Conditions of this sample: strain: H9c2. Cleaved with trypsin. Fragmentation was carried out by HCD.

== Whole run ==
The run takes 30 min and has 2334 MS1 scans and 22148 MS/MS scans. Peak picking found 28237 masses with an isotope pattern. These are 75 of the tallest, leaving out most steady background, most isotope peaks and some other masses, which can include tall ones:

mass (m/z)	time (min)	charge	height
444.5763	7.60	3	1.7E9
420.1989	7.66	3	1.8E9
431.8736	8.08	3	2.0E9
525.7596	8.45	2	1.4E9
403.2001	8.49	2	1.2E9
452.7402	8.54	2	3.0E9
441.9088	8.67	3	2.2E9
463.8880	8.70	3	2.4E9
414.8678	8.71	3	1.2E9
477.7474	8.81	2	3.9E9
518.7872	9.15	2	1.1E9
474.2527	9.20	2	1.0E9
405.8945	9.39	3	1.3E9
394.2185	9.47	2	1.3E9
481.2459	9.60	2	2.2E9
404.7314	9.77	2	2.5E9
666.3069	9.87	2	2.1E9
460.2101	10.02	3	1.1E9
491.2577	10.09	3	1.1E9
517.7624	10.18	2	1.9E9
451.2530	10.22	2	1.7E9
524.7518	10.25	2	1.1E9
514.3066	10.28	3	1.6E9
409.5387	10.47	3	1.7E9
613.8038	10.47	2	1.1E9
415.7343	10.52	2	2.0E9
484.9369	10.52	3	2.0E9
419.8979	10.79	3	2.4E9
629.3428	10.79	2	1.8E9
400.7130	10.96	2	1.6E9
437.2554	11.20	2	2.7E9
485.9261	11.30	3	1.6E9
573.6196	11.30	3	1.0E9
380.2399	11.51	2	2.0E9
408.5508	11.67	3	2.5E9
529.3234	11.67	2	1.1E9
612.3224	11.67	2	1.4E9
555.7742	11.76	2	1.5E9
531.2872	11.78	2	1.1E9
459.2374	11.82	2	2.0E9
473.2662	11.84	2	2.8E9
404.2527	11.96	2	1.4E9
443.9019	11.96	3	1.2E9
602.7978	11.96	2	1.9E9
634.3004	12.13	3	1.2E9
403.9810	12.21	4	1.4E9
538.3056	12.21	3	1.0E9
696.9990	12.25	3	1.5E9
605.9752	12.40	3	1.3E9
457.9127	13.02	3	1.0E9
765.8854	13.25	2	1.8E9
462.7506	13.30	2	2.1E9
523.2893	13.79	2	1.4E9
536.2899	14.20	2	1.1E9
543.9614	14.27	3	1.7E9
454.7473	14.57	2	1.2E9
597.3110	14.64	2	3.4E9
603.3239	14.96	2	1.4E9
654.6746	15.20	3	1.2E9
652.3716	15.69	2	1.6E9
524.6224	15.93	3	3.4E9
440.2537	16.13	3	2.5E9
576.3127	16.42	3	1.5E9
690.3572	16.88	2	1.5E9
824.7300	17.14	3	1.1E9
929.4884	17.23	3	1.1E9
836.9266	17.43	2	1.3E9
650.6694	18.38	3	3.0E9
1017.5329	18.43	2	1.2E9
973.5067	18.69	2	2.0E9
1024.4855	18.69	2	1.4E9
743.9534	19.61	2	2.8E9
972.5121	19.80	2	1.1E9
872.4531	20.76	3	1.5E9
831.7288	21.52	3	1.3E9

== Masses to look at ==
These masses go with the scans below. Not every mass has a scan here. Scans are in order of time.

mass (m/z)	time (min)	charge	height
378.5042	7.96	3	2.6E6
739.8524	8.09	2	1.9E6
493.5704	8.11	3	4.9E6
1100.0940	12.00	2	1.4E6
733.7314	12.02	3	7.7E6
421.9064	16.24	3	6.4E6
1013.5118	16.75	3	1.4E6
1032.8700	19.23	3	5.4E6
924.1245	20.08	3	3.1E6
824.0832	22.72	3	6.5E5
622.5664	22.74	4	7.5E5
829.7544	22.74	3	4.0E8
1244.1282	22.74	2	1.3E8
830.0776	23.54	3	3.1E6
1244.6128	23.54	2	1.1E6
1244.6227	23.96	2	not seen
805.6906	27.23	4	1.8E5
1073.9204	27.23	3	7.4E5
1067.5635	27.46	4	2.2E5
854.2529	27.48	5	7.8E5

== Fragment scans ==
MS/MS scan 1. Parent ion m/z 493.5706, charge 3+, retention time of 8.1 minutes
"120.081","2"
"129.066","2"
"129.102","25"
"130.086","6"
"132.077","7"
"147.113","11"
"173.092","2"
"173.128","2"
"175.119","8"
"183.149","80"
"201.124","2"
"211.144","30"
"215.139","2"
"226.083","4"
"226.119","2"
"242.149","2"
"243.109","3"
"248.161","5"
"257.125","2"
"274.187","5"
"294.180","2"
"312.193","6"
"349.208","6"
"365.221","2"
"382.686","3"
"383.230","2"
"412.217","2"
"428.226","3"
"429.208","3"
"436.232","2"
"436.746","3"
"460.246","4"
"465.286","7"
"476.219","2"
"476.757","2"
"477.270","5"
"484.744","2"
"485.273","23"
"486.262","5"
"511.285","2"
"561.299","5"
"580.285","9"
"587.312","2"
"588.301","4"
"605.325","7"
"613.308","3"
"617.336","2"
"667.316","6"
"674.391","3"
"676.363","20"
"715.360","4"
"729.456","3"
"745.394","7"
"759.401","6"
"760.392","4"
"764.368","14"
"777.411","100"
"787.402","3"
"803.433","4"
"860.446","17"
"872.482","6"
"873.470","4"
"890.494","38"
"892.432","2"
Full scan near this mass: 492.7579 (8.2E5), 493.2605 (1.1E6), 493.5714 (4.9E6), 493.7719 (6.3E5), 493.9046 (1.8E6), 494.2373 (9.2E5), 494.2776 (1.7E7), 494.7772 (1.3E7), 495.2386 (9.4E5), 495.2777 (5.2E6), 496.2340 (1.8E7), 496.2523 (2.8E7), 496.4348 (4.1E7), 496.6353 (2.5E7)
Ion assignments:
175.119,y1 +R
436.232,y3 +FN
580.285,y5 +GS
667.316,y6 +S
764.368,y7 +P
382.686,y7++
892.432,y8 +Q
243.109,b2 +NQ
226.083,b2-NH3
120.081,imm F
Proposed sequence: NQTDKQPSGSFNR
Probability correct: 0.90

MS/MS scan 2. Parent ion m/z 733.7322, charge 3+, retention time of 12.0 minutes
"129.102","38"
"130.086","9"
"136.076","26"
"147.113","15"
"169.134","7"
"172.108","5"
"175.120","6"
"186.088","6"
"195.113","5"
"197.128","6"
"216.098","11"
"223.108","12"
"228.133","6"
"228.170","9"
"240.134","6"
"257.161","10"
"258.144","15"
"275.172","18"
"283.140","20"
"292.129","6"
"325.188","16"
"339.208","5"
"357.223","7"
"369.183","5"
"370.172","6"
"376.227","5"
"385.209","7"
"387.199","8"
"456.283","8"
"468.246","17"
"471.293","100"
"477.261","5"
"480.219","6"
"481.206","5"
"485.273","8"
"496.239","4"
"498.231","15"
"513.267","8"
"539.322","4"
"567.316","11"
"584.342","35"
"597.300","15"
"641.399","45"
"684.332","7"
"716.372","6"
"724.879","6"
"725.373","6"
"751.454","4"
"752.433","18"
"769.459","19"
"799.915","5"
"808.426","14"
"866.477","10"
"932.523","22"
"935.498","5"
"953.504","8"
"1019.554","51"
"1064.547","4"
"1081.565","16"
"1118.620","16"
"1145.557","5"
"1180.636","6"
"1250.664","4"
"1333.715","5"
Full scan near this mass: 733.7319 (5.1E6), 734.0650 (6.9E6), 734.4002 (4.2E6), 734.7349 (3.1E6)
Ion assignments:
147.113,y1 +K
275.172,y2 +Q
471.293,y4 +PV
641.399,y6 +GL
769.459,y7 +Q
932.523,y8 +Y
1019.554,y9 +S
1118.620,y10 +V
1333.715,y12 +SQ
808.426,y15++ +PGQ
228.170,b2 +VK
456.283,b4 +EV
584.342,b5 +Q
866.477,b8 +PGQ
953.504,b9 +S
477.261,b9++
1081.565,b10 +Q
1180.636,b11 +V
129.102,y1-H2O
130.086,y1-NH3
257.161,y2-H2O
258.144,y2-NH3
752.433,y7-NH3
799.915,y15-NH3++
567.316,b5-NH3
935.498,b9-H2O
1064.547,b10-NH3
169.134,internal PV-CO
186.088,internal GQ
197.128,internal PV
216.098,internal QS
228.133,internal VQ
283.140,internal QPG
292.129,internal YQ
325.188,internal VQP
370.172,internal PGQS
485.273,internal KEVQ
498.231,internal PGQSQ
597.300,internal PGQSQV
136.076,imm Y
Proposed sequence: VKEVQPGQSQVSYQGLPVQK
Probability correct: 0.99

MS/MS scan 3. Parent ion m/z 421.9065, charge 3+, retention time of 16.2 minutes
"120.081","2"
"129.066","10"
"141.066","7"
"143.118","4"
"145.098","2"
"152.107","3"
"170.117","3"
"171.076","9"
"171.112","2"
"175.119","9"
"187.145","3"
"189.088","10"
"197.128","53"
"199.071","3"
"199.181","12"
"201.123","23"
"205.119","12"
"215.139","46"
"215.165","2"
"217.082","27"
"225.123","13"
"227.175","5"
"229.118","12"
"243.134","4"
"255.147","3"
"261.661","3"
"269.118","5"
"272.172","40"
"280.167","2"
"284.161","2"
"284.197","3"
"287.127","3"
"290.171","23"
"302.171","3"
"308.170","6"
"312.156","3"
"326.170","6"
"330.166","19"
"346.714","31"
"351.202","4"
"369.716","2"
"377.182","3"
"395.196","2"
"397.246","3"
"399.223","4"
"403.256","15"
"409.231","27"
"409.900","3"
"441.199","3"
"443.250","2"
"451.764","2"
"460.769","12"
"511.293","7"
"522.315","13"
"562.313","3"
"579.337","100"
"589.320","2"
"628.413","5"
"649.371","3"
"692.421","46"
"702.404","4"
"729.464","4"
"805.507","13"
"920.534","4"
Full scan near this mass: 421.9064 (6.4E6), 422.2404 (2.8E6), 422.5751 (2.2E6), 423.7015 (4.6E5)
Ion assignments:
175.119,y1 +R
272.172,y2 +P
409.231,y3 +H
205.119,y3++
522.315,y4 +L
261.661,y4++
579.337,y5 +G
290.171,y5++
692.421,y6 +L
346.714,y6++
805.507,y7 +L
403.256,y7++
920.534,y8 +D
460.769,y8++
511.293,y9++ +T
243.134,b2 +EL
255.147,y2-NH3
562.313,y5-NH3
451.764,y8-H2O++
225.123,b2-H2O
326.170,b3-H2O
441.199,b4-H2O
215.139,a2
143.118,internal LG-CO
171.112,internal LG
189.088,internal TD-CO
199.071,internal TD-H2O
199.181,internal LL-CO
201.123,internal DL-CO
217.082,internal TD
227.175,internal LL
229.118,internal DL
284.197,internal LLG
308.170,internal GLH
312.156,internal LTD-H2O
330.166,internal LTD
399.223,internal DLLG
443.250,internal LTDL
Proposed sequence: ELTDLLGLHPR
Probability correct: 0.99

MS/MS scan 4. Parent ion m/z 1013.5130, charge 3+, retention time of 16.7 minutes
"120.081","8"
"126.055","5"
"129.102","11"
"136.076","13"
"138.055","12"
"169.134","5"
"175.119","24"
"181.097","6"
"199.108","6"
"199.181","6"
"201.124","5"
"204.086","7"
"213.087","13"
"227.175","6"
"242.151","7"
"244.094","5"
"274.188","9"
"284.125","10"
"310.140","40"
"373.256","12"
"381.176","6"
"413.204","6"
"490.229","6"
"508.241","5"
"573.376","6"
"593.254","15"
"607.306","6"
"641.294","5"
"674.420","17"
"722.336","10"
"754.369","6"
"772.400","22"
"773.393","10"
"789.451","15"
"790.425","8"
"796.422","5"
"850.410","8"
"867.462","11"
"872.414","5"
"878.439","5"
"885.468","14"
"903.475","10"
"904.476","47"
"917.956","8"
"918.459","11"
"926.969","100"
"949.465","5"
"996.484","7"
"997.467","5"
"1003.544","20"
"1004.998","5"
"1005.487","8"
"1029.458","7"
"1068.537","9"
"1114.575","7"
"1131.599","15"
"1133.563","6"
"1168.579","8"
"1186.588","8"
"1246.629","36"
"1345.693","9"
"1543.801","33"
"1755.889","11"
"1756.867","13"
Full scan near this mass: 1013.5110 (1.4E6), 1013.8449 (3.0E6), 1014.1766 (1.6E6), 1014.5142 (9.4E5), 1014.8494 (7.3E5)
Ion assignments:
175.119,y1 +R
274.188,y2 +V
373.256,y3 +V
573.376,y5 +SI
674.420,y6 +T
789.451,y7 +D
904.476,y8 +D
1003.544,y9 +V
1131.599,y10 +Q
1246.629,y11 +D
1345.693,y12 +V
1543.801,y14 +PT
772.400,y14++
1755.889,y16 +PD
878.439,y16++
926.969,y17++ +P
1068.537,y20++ +PDA
227.175,b2 +IL
903.475,b9
1186.588,b12 +PDA
1114.575,y10-NH3
917.956,y17-H2O++
918.459,y17-NH3++
885.468,b9-H2O
1168.579,b12-H2O
199.181,a2
181.097,internal PT-H2O
199.108,internal PT
201.124,internal LS
213.087,internal PD
244.094,internal DQ
284.125,internal APD
310.140,internal PPD
381.176,internal PDAP
413.204,internal DPTV
508.241,internal PPDPT
593.254,internal PDAPPD
607.306,internal PPDPTV
Proposed sequence: ILSTSQTTAPDAPPDPTVDQVDDTSIVVR
Probability correct: 0.99

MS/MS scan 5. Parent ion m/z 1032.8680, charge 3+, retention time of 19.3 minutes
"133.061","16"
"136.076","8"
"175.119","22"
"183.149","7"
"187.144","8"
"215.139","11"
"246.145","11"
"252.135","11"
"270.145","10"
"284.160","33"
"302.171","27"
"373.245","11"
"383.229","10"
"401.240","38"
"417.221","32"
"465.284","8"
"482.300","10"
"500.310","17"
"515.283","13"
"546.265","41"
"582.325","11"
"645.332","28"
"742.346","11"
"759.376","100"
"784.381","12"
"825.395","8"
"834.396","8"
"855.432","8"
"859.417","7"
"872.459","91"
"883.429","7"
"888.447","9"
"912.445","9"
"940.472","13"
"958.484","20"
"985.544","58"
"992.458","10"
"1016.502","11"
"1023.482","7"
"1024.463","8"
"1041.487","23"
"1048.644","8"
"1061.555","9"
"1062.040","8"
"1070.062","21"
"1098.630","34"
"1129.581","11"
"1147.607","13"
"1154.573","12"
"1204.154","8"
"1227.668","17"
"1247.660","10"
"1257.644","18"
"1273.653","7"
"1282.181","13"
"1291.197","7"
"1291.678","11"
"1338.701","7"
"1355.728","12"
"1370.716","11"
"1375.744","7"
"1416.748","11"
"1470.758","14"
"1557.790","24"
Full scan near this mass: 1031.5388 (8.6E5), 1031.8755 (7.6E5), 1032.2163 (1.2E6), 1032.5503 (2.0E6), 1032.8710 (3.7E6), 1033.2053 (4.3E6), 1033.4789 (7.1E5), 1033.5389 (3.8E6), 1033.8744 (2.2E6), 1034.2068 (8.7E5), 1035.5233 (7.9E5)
Ion assignments:
175.119,y1 +R
417.221,y3 +NQ
546.265,y4 +E
645.332,y5 +V
759.376,y6 +N
872.459,y7 +L
985.544,y8 +L
1098.630,y9 +L
1227.668,y10 +E
1355.728,y11 +Q
1470.758,y12 +D
1557.790,y13 +S
1070.062,y19++
302.171,b3 +TSL
401.240,b4 +V
500.310,b5 +V
958.484,b10
742.346,y6-NH3
855.432,y7-NH3
1338.701,y11-NH3
284.160,b3-H2O
383.229,b4-H2O
482.300,b5-H2O
940.472,b10-H2O
373.245,a4
582.325,internal PLGSNL
Proposed sequence: TSLVVSQDGAPLGSNLSDQELLLNVENQR
Probability correct: 0.99

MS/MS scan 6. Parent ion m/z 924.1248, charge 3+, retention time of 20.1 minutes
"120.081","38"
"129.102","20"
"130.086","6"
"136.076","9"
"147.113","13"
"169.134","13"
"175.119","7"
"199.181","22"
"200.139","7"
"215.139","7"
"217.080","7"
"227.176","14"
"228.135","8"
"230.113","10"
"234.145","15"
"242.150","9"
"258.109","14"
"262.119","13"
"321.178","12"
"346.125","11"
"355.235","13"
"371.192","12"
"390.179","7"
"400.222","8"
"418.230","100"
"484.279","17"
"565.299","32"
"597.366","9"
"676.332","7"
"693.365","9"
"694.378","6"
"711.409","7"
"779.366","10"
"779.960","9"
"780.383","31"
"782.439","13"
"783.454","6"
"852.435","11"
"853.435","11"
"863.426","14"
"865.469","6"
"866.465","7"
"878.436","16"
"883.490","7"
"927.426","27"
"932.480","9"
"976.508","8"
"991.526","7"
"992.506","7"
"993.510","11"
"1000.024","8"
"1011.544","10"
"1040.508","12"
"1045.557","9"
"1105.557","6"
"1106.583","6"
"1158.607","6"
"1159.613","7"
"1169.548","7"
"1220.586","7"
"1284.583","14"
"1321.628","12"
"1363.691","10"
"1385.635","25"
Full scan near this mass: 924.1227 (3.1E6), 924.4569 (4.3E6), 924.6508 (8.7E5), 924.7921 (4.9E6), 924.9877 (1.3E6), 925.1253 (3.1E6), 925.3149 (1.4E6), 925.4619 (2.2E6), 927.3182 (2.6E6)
Ion assignments:
147.113,y1 +K
234.145,y2 +S
321.178,y3 +S
418.230,y4 +P
565.299,y5 +F
693.365,y6 +Q
780.383,y7 +S
927.426,y8 +M[Oxidation]
1040.508,y9 +I
1169.548,y10 +E
1284.583,y11 +D
1385.635,y12 +T
227.176,b2 +LL
355.235,b3 +Q
484.279,b4 +E
597.366,b5 +L
711.409,b6 +N
782.439,b7 +A
883.490,b8 +T
1011.544,b9 +Q
1158.607,b10 +F
129.102,y1-H2O
130.086,y1-NH3
400.222,y4-H2O
676.332,y6-NH3
863.426,y8-CH4SO
976.508,y9-CH4SO
1105.557,y10-CH4SO
1220.586,y11-CH4SO
1321.628,y12-CH4SO
694.378,b6-NH3
865.469,b8-H2O
866.465,b8-NH3
199.181,a2
200.139,internal LN-CO
215.139,internal IT
228.135,internal LN
230.113,internal TQ
242.150,internal LQ
258.109,internal QE
262.119,internal FN
346.125,internal TDE
371.192,internal LQE
390.179,internal QFN
120.081,imm F
1159.613,b10 isotope
Proposed sequence: LLQELNATQFNITDEIM[Oxidation]SQFPSSK
Probability correct: 0.99

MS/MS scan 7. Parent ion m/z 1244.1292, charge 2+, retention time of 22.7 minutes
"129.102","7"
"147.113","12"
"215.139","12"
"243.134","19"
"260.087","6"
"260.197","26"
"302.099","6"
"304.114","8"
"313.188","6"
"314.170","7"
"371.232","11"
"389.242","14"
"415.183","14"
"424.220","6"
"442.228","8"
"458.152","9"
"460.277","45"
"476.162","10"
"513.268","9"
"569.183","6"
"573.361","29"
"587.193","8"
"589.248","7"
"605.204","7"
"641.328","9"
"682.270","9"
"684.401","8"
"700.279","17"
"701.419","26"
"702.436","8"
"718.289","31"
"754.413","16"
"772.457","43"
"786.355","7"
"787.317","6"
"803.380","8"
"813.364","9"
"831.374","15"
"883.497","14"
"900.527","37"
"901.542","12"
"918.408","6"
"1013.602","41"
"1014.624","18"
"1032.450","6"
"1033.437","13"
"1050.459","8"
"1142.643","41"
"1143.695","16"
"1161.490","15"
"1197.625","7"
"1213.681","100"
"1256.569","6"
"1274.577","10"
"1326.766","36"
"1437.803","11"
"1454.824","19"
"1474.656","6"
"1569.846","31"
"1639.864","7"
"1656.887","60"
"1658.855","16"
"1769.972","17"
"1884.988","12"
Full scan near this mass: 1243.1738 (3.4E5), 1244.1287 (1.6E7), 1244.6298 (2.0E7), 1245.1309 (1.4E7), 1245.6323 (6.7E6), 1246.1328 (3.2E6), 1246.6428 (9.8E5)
Ion assignments:
147.113,y1 +K
260.197,y2 +L
389.242,y3 +E
460.277,y4 +A
573.361,y5 +I
701.419,y6 +Q
772.457,y7 +A
1013.602,y9 +LQ
1142.643,y10 +E
1213.681,y11 +A
1326.766,y12 +I
1454.824,y13 +Q
1569.846,y14 +D
1656.887,y15 +S
1769.972,y16 +L
1884.988,y17 +D
243.134,b2 +LE
415.183,b4 +GD
718.289,b7 +STD
831.374,b8 +L
918.408,b9 +S
1033.437,b10 +D
1161.490,b11 +Q
1274.577,b12 +I
1474.656,b14 +AE
129.102,y1-H2O
371.232,y3-H2O
883.497,y8-NH3
1437.803,y13-NH3
1639.864,y15-NH3
700.279,b7-H2O
813.364,b8-H2O
1256.569,b12-H2O
215.139,a2
803.380,a8
260.087,internal GDS
302.099,internal EGD
304.114,internal DST
313.188,internal QIA
314.170,internal IAE
442.228,internal QIAE
Proposed sequence: LEGDSTDLSDQIAELQAQIAELK
Probability correct: 0.99

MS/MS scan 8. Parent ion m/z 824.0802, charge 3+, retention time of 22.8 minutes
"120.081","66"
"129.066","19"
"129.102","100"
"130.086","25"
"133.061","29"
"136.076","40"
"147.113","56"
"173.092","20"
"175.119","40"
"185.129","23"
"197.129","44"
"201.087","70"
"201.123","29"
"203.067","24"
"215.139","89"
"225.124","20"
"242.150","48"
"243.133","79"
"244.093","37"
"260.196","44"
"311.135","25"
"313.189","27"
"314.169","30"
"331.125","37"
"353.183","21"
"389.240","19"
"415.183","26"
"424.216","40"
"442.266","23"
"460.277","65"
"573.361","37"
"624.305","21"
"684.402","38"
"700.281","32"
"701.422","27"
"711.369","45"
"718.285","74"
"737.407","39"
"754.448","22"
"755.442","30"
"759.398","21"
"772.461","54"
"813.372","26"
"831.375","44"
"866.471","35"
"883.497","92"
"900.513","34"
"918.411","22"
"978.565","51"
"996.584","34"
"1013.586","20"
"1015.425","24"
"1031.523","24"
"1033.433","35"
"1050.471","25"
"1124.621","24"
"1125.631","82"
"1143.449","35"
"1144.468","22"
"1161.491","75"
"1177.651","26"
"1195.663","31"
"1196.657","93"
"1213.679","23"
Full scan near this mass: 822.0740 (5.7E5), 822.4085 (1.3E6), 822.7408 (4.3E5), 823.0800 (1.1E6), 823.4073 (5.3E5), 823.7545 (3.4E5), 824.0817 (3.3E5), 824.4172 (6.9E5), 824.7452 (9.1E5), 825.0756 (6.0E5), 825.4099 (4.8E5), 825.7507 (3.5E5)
Ion assignments: none
Proposed sequence: not identified

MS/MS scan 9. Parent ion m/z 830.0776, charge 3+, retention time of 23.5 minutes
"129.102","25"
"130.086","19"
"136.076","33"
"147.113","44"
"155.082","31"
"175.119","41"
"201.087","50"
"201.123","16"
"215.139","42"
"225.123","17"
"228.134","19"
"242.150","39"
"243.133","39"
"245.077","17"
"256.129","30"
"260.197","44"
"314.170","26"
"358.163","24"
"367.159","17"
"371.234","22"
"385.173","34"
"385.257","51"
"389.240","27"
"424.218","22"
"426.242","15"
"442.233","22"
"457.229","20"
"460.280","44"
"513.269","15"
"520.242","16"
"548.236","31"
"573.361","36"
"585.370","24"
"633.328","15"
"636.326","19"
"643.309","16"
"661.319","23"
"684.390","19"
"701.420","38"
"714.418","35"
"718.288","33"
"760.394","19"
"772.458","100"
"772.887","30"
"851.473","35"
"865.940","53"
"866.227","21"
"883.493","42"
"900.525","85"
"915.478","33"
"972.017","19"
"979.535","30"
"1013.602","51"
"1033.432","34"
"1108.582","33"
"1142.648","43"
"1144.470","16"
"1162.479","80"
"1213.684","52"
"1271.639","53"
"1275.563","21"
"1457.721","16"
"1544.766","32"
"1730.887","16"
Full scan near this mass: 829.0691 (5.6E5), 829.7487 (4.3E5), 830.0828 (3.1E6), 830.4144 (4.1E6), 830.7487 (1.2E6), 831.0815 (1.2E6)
Compared with scan 7, this peptide measures about 0.97 Da heavier. Recurring here: scan 7's y3, y4, y5, y6, y7, y9, y10 and y11. Moved by the same mass: that scan's b11 to 1162.479, b12 to 1275.563.
Ion assignments:
147.113,y1 +K
260.197,y2 +L
389.240,y3 +E
460.280,y4 +A
573.361,y5 +I
701.420,y6 +Q
772.458,y7 +A
900.525,y8 +Q
1013.602,y9 +L
1142.648,y10 +E
1213.684,y11 +A
243.133,b2 +LE
718.288,b7
1033.432,b10 +LSD
1162.479,b11 +Q[Deamidated]
1275.563,b12 +I
129.102,y1-H2O
130.086,y1-NH3
371.234,y3-H2O
684.390,y6-NH3
883.493,y8-NH3
225.123,b2-H2O
1144.470,b11-H2O
215.139,a2
201.087,internal AE
201.123,internal LS
242.150,internal LQ
245.077,internal DQ[Deamidated]
314.170,internal Q[Deamidated]IA
358.163,internal DQ[Deamidated]I
442.233,internal AELQ
Proposed sequence: LEGDSTDLSDQ[Deamidated]IAELQAQIAELK
Probability correct: 0.98

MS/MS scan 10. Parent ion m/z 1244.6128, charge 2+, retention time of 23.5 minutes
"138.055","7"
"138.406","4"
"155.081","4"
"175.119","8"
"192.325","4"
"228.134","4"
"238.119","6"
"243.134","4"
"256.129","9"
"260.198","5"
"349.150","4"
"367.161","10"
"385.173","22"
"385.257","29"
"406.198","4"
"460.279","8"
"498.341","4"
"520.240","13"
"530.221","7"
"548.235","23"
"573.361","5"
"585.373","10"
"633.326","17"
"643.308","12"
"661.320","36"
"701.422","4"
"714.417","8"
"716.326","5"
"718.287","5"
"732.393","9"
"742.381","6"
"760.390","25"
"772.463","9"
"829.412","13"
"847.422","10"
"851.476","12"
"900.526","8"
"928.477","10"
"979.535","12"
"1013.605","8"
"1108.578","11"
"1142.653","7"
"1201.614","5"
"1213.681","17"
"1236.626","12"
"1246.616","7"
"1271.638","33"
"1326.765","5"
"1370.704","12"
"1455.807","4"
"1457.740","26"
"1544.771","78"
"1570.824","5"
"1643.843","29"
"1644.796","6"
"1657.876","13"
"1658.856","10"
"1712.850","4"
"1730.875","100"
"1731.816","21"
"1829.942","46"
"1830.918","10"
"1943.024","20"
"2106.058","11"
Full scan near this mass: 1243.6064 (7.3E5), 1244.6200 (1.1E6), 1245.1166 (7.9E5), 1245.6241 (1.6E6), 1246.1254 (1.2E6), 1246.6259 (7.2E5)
Same neutral mass as scan 9, at another charge and at about the same time. Shared peaks include scan 9's y4, y5, y6, y7, y8, y9, y10 and y11.
Ion assignments:
260.198,y2 +LK
460.279,y4 +AE
573.361,y5 +I
701.422,y6 +Q
772.463,y7 +A
900.526,y8 +Q
1013.605,y9 +L
1142.653,y10 +E
1213.681,y11 +A
1326.765,y12 +I
1455.807,y13 +Q[Deamidated]
1570.824,y14 +D
1657.876,y15 +S
243.134,b2 +LE
718.287,b7
Proposed sequence: LEGDSTDLSDQ[Deamidated]IAELQAQIAELK
Probability correct: 0.90

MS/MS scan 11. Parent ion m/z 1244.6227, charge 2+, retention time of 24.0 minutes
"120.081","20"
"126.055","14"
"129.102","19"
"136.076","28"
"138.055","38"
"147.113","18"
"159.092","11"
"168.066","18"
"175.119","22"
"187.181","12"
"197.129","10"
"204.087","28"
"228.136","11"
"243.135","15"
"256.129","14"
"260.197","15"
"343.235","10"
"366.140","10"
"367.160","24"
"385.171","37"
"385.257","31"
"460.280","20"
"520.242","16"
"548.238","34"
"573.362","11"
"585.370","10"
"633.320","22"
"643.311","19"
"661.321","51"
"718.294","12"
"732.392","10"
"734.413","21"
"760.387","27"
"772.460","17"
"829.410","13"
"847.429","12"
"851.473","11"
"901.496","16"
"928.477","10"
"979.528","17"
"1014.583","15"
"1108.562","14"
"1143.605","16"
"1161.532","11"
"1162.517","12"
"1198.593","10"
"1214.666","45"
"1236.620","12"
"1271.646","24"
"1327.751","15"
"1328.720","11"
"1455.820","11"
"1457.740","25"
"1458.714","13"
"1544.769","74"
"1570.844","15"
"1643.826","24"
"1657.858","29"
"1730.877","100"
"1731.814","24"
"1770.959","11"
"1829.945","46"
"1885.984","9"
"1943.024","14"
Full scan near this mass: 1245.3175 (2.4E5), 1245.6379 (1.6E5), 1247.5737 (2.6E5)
Same precursor as scan 10 and at about the same time. A modification may sit on another residue here, which would move the fragments between the two sites. The peaks in common include scan 10's b7, y2, y4, y5, y7, y13, y14 and y15.
Ion assignments:
147.113,y1 +K
260.197,y2 +L
460.280,y4 +AE
573.362,y5 +I
772.460,y7 +AQ
901.496,y8 +Q[Deamidated]
1014.583,y9 +L
1214.666,y11 +AE
1327.751,y12 +I
1455.820,y13 +Q
1570.844,y14 +D
1657.858,y15 +S
1770.959,y16 +L
1885.984,y17 +D
243.135,b2 +LE
718.294,b7
129.102,y1-H2O
Proposed sequence: LEGDSTDLSDQIAELQ[Deamidated]AQIAELK
Probability correct: 0.98

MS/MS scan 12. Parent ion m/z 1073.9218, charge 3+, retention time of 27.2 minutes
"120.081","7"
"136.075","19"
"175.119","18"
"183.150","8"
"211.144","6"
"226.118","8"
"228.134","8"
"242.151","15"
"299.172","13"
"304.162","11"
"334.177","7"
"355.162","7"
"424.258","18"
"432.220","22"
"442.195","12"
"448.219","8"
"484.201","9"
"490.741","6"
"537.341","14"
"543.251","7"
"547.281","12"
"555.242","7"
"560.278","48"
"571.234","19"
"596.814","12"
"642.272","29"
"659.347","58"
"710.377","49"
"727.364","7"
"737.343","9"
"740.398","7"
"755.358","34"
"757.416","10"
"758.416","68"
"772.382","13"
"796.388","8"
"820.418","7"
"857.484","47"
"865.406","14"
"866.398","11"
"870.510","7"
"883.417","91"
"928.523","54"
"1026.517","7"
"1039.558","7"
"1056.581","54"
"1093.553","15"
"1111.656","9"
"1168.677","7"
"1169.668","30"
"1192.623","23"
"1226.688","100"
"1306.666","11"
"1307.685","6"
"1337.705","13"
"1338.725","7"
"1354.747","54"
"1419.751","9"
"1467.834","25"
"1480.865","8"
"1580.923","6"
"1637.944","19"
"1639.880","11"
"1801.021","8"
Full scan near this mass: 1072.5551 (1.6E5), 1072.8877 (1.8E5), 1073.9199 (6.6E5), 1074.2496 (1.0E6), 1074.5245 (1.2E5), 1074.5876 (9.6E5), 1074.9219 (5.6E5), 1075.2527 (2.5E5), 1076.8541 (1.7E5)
Ion assignments:
175.119,y1 +R
304.162,y2 +E
432.220,y3 +Q
560.278,y4 +Q
659.347,y5 +V
758.416,y6 +V
857.484,y7 +V
928.523,y8 +A
1056.581,y9 +Q
1169.668,y10 +L
1226.688,y11 +G
1354.747,y12 +Q
1467.834,y13 +L
1580.923,y14 +L
1637.944,y15 +G
442.195,b4
571.234,b5 +E
642.272,b6 +A
755.358,b7 +L
883.417,b8 +Q
1093.553,b10 +PL
1192.623,b11 +V
1306.666,b12 +N
1419.751,b13 +L
543.251,y4-NH3
1039.558,y9-NH3
737.343,b7-H2O
865.406,b8-H2O
866.398,b8-NH3
727.364,a7
183.150,internal PL-CO
211.144,internal PL
226.118,internal PQ
228.134,internal NL
242.151,internal LQ
299.172,internal LQG
334.177,internal LYG
355.162,internal PQE
424.258,internal PLVN
448.219,internal NLYG
484.201,internal PQEE
537.341,internal PLVNL
555.242,internal PQEEA
136.075,imm Y
Proposed sequence: SPQEEALQPLVNLYGLLQGLQAVVVQQER
Probability correct: 0.99

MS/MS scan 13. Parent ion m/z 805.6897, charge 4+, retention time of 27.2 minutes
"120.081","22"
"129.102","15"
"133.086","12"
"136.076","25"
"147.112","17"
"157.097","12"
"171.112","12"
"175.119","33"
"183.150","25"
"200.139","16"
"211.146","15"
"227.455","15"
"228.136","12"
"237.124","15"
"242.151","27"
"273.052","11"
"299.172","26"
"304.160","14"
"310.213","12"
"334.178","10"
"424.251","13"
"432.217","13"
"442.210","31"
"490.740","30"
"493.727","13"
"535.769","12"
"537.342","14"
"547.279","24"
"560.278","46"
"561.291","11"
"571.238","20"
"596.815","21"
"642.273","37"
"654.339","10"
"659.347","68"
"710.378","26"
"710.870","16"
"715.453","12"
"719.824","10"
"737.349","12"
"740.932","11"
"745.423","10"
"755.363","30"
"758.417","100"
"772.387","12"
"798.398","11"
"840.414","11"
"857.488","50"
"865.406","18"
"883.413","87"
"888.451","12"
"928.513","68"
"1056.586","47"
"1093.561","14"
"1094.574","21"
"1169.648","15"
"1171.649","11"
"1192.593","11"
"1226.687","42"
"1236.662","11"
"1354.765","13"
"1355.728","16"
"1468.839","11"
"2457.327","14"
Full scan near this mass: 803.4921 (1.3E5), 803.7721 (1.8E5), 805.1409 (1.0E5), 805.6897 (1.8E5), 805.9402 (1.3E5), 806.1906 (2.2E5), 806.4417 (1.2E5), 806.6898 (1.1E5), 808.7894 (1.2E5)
The same neutral mass as scan 12, at another charge and at about the same time. Shared peaks include that scan's y5, y6, y7, y8, y9, y10, y11 and y12.
Ion assignments:
175.119,y1 +R
304.160,y2 +E
432.217,y3 +Q
560.278,y4 +Q
659.347,y5 +V
758.417,y6 +V
857.488,y7 +V
928.513,y8 +A
1056.586,y9 +Q
1169.648,y10 +L
1226.687,y11 +G
1354.765,y12 +Q
571.238,b5
642.273,b6 +A
755.363,b7 +L
883.413,b8 +Q
1093.561,b10 +PL
737.349,b7-H2O
865.406,b8-H2O
157.097,a2
171.112,internal GL
183.150,internal PL-CO
200.139,internal NL-CO
211.146,internal PL
228.136,internal NL
242.151,internal LQ
299.172,internal LQG
310.213,internal PLV
334.178,internal LYG
537.342,internal PLVNL
136.076,imm Y
Proposed sequence: SPQEEALQPLVNLYGLLQGLQAVVVQQER
Probability correct: 0.99

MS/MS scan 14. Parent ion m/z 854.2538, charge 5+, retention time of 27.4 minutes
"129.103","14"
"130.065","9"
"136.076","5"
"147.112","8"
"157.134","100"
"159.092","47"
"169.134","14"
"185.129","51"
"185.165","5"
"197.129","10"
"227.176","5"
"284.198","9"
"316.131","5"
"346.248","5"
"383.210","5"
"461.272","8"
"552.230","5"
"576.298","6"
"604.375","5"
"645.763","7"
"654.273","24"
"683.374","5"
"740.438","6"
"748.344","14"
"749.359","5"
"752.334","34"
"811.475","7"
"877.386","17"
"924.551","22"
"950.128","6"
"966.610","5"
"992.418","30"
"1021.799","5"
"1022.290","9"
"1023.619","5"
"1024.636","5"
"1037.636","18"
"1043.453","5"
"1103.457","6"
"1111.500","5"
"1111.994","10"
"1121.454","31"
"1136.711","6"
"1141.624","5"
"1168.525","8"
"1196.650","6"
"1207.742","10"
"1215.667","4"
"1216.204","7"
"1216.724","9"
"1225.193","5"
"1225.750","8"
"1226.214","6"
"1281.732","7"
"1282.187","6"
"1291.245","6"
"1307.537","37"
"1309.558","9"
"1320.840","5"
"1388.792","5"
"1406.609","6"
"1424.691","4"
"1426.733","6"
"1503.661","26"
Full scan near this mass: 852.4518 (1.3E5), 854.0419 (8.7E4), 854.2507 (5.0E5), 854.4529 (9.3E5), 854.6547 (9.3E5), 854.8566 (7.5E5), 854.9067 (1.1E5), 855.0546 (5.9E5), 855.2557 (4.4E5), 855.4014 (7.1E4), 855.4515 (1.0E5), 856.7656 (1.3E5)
Ion assignments:
147.112,y1 +K
346.248,y3 +AK
461.272,y4 +D
576.298,y5 +D
748.344,y7 +GD
877.386,y8 +E
992.418,y9 +D
1121.454,y10 +E
1307.537,y11 +W
654.273,y11++
1406.609,y12 +V
1503.661,y13 +P
752.334,y13++
1111.500,y19++
1424.691,y24++
950.128,y24+++
185.129,b2 +AI
284.198,b3 +V
683.374,b7
811.475,b8 +K
924.551,b9 +L
1037.636,b10 +I
1207.742,b12 +LG
604.375,b12++
129.103,y1-H2O
1103.457,y10-H2O
552.230,y10-H2O++
645.763,y11-NH3++
157.134,a2
169.134,internal PV-CO
197.129,internal PV
227.176,internal LI
316.131,internal WE
383.210,internal PVW
136.076,imm Y
159.092,imm W
1111.994,y19++ isotope
Proposed sequence: AIVDGNLKLILGLVWTLILHYSISMPVWEDEGDDDAKK
Probability correct: 0.99

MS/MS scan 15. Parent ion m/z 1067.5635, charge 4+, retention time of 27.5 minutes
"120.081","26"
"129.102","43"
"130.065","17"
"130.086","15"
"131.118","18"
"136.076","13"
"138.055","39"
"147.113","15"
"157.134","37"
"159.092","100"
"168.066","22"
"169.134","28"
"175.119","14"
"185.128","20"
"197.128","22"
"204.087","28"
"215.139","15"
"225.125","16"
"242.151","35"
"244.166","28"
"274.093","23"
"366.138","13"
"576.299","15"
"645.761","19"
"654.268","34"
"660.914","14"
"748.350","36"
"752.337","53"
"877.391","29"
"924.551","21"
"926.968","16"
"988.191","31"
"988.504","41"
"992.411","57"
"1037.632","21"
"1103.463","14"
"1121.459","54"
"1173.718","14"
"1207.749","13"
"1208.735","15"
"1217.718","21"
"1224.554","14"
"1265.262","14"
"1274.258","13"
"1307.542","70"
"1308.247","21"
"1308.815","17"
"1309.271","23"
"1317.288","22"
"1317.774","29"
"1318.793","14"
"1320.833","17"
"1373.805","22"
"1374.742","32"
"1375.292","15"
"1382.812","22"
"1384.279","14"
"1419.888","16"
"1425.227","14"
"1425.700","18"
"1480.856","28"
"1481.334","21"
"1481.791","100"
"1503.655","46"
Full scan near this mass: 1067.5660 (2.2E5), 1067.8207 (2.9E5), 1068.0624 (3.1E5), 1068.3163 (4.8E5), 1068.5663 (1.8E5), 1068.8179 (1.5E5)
Same neutral mass as scan 14, at another charge and at about the same time. Shared peaks include scan 14's y7, y8, y9, y10, y11, y11++, y13 and y13++.
Ion assignments:
147.113,y1 +K
576.299,y5
748.350,y7 +GD
877.391,y8 +E
992.411,y9 +D
1121.459,y10 +E
1307.542,y11 +W
654.268,y11++
1503.655,y13 +PV
752.337,y13++
1224.554,y21++
185.128,b2 +AI
924.551,b9
1037.632,b10 +I
1207.749,b12 +LG
1320.833,b13 +L
660.914,b13++
1419.888,b14 +V
1173.718,b21++
1317.288,b24++ +SIS
1382.812,b25++ +M
1480.856,b27++ +PV
129.102,y1-H2O
130.086,y1-NH3
1103.463,y10-H2O
645.761,y11-NH3++
1265.262,b23-NH3++
1308.247,b24-H2O++
1373.805,b25-H2O++
157.134,a2
169.134,internal PV-CO
197.128,internal PV
215.139,internal TL
136.076,imm Y
159.092,imm W
Proposed sequence: AIVDGNLKLILGLVWTLILHYSISMPVWEDEGDDDAKK
Probability correct: 0.90

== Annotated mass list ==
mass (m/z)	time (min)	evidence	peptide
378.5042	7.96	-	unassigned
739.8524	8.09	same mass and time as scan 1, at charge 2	NQTDKQPSGSFNR
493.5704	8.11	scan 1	NQTDKQPSGSFNR
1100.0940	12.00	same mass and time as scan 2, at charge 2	VKEVQPGQSQVSYQGLPVQK
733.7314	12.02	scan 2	VKEVQPGQSQVSYQGLPVQK
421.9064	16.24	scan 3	ELTDLLGLHPR
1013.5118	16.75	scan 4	ILSTSQTTAPDAPPDPTVDQVDDTSIVVR
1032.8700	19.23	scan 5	TSLVVSQDGAPLGSNLSDQELLLNVENQR
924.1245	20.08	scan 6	LLQELNATQFNITDEIM[Oxidation]SQFPSSK
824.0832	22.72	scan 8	unassigned
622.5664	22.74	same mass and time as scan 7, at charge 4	LEGDSTDLSDQIAELQAQIAELK
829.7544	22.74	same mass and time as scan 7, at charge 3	LEGDSTDLSDQIAELQAQIAELK
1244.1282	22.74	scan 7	LEGDSTDLSDQIAELQAQIAELK
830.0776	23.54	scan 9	LEGDSTDLSDQ[Deamidated]IAELQAQIAELK
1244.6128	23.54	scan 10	LEGDSTDLSDQ[Deamidated]IAELQAQIAELK
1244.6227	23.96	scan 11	LEGDSTDLSDQIAELQ[Deamidated]AQIAELK
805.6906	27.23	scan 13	SPQEEALQPLVNLYGLLQGLQAVVVQQER
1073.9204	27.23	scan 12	SPQEEALQPLVNLYGLLQGLQAVVVQQER
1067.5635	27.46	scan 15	AIVDGNLKLILGLVWTLILHYSISMPVWEDEGDDDAKK
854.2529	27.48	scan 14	AIVDGNLKLILGLVWTLILHYSISMPVWEDEGDDDAKK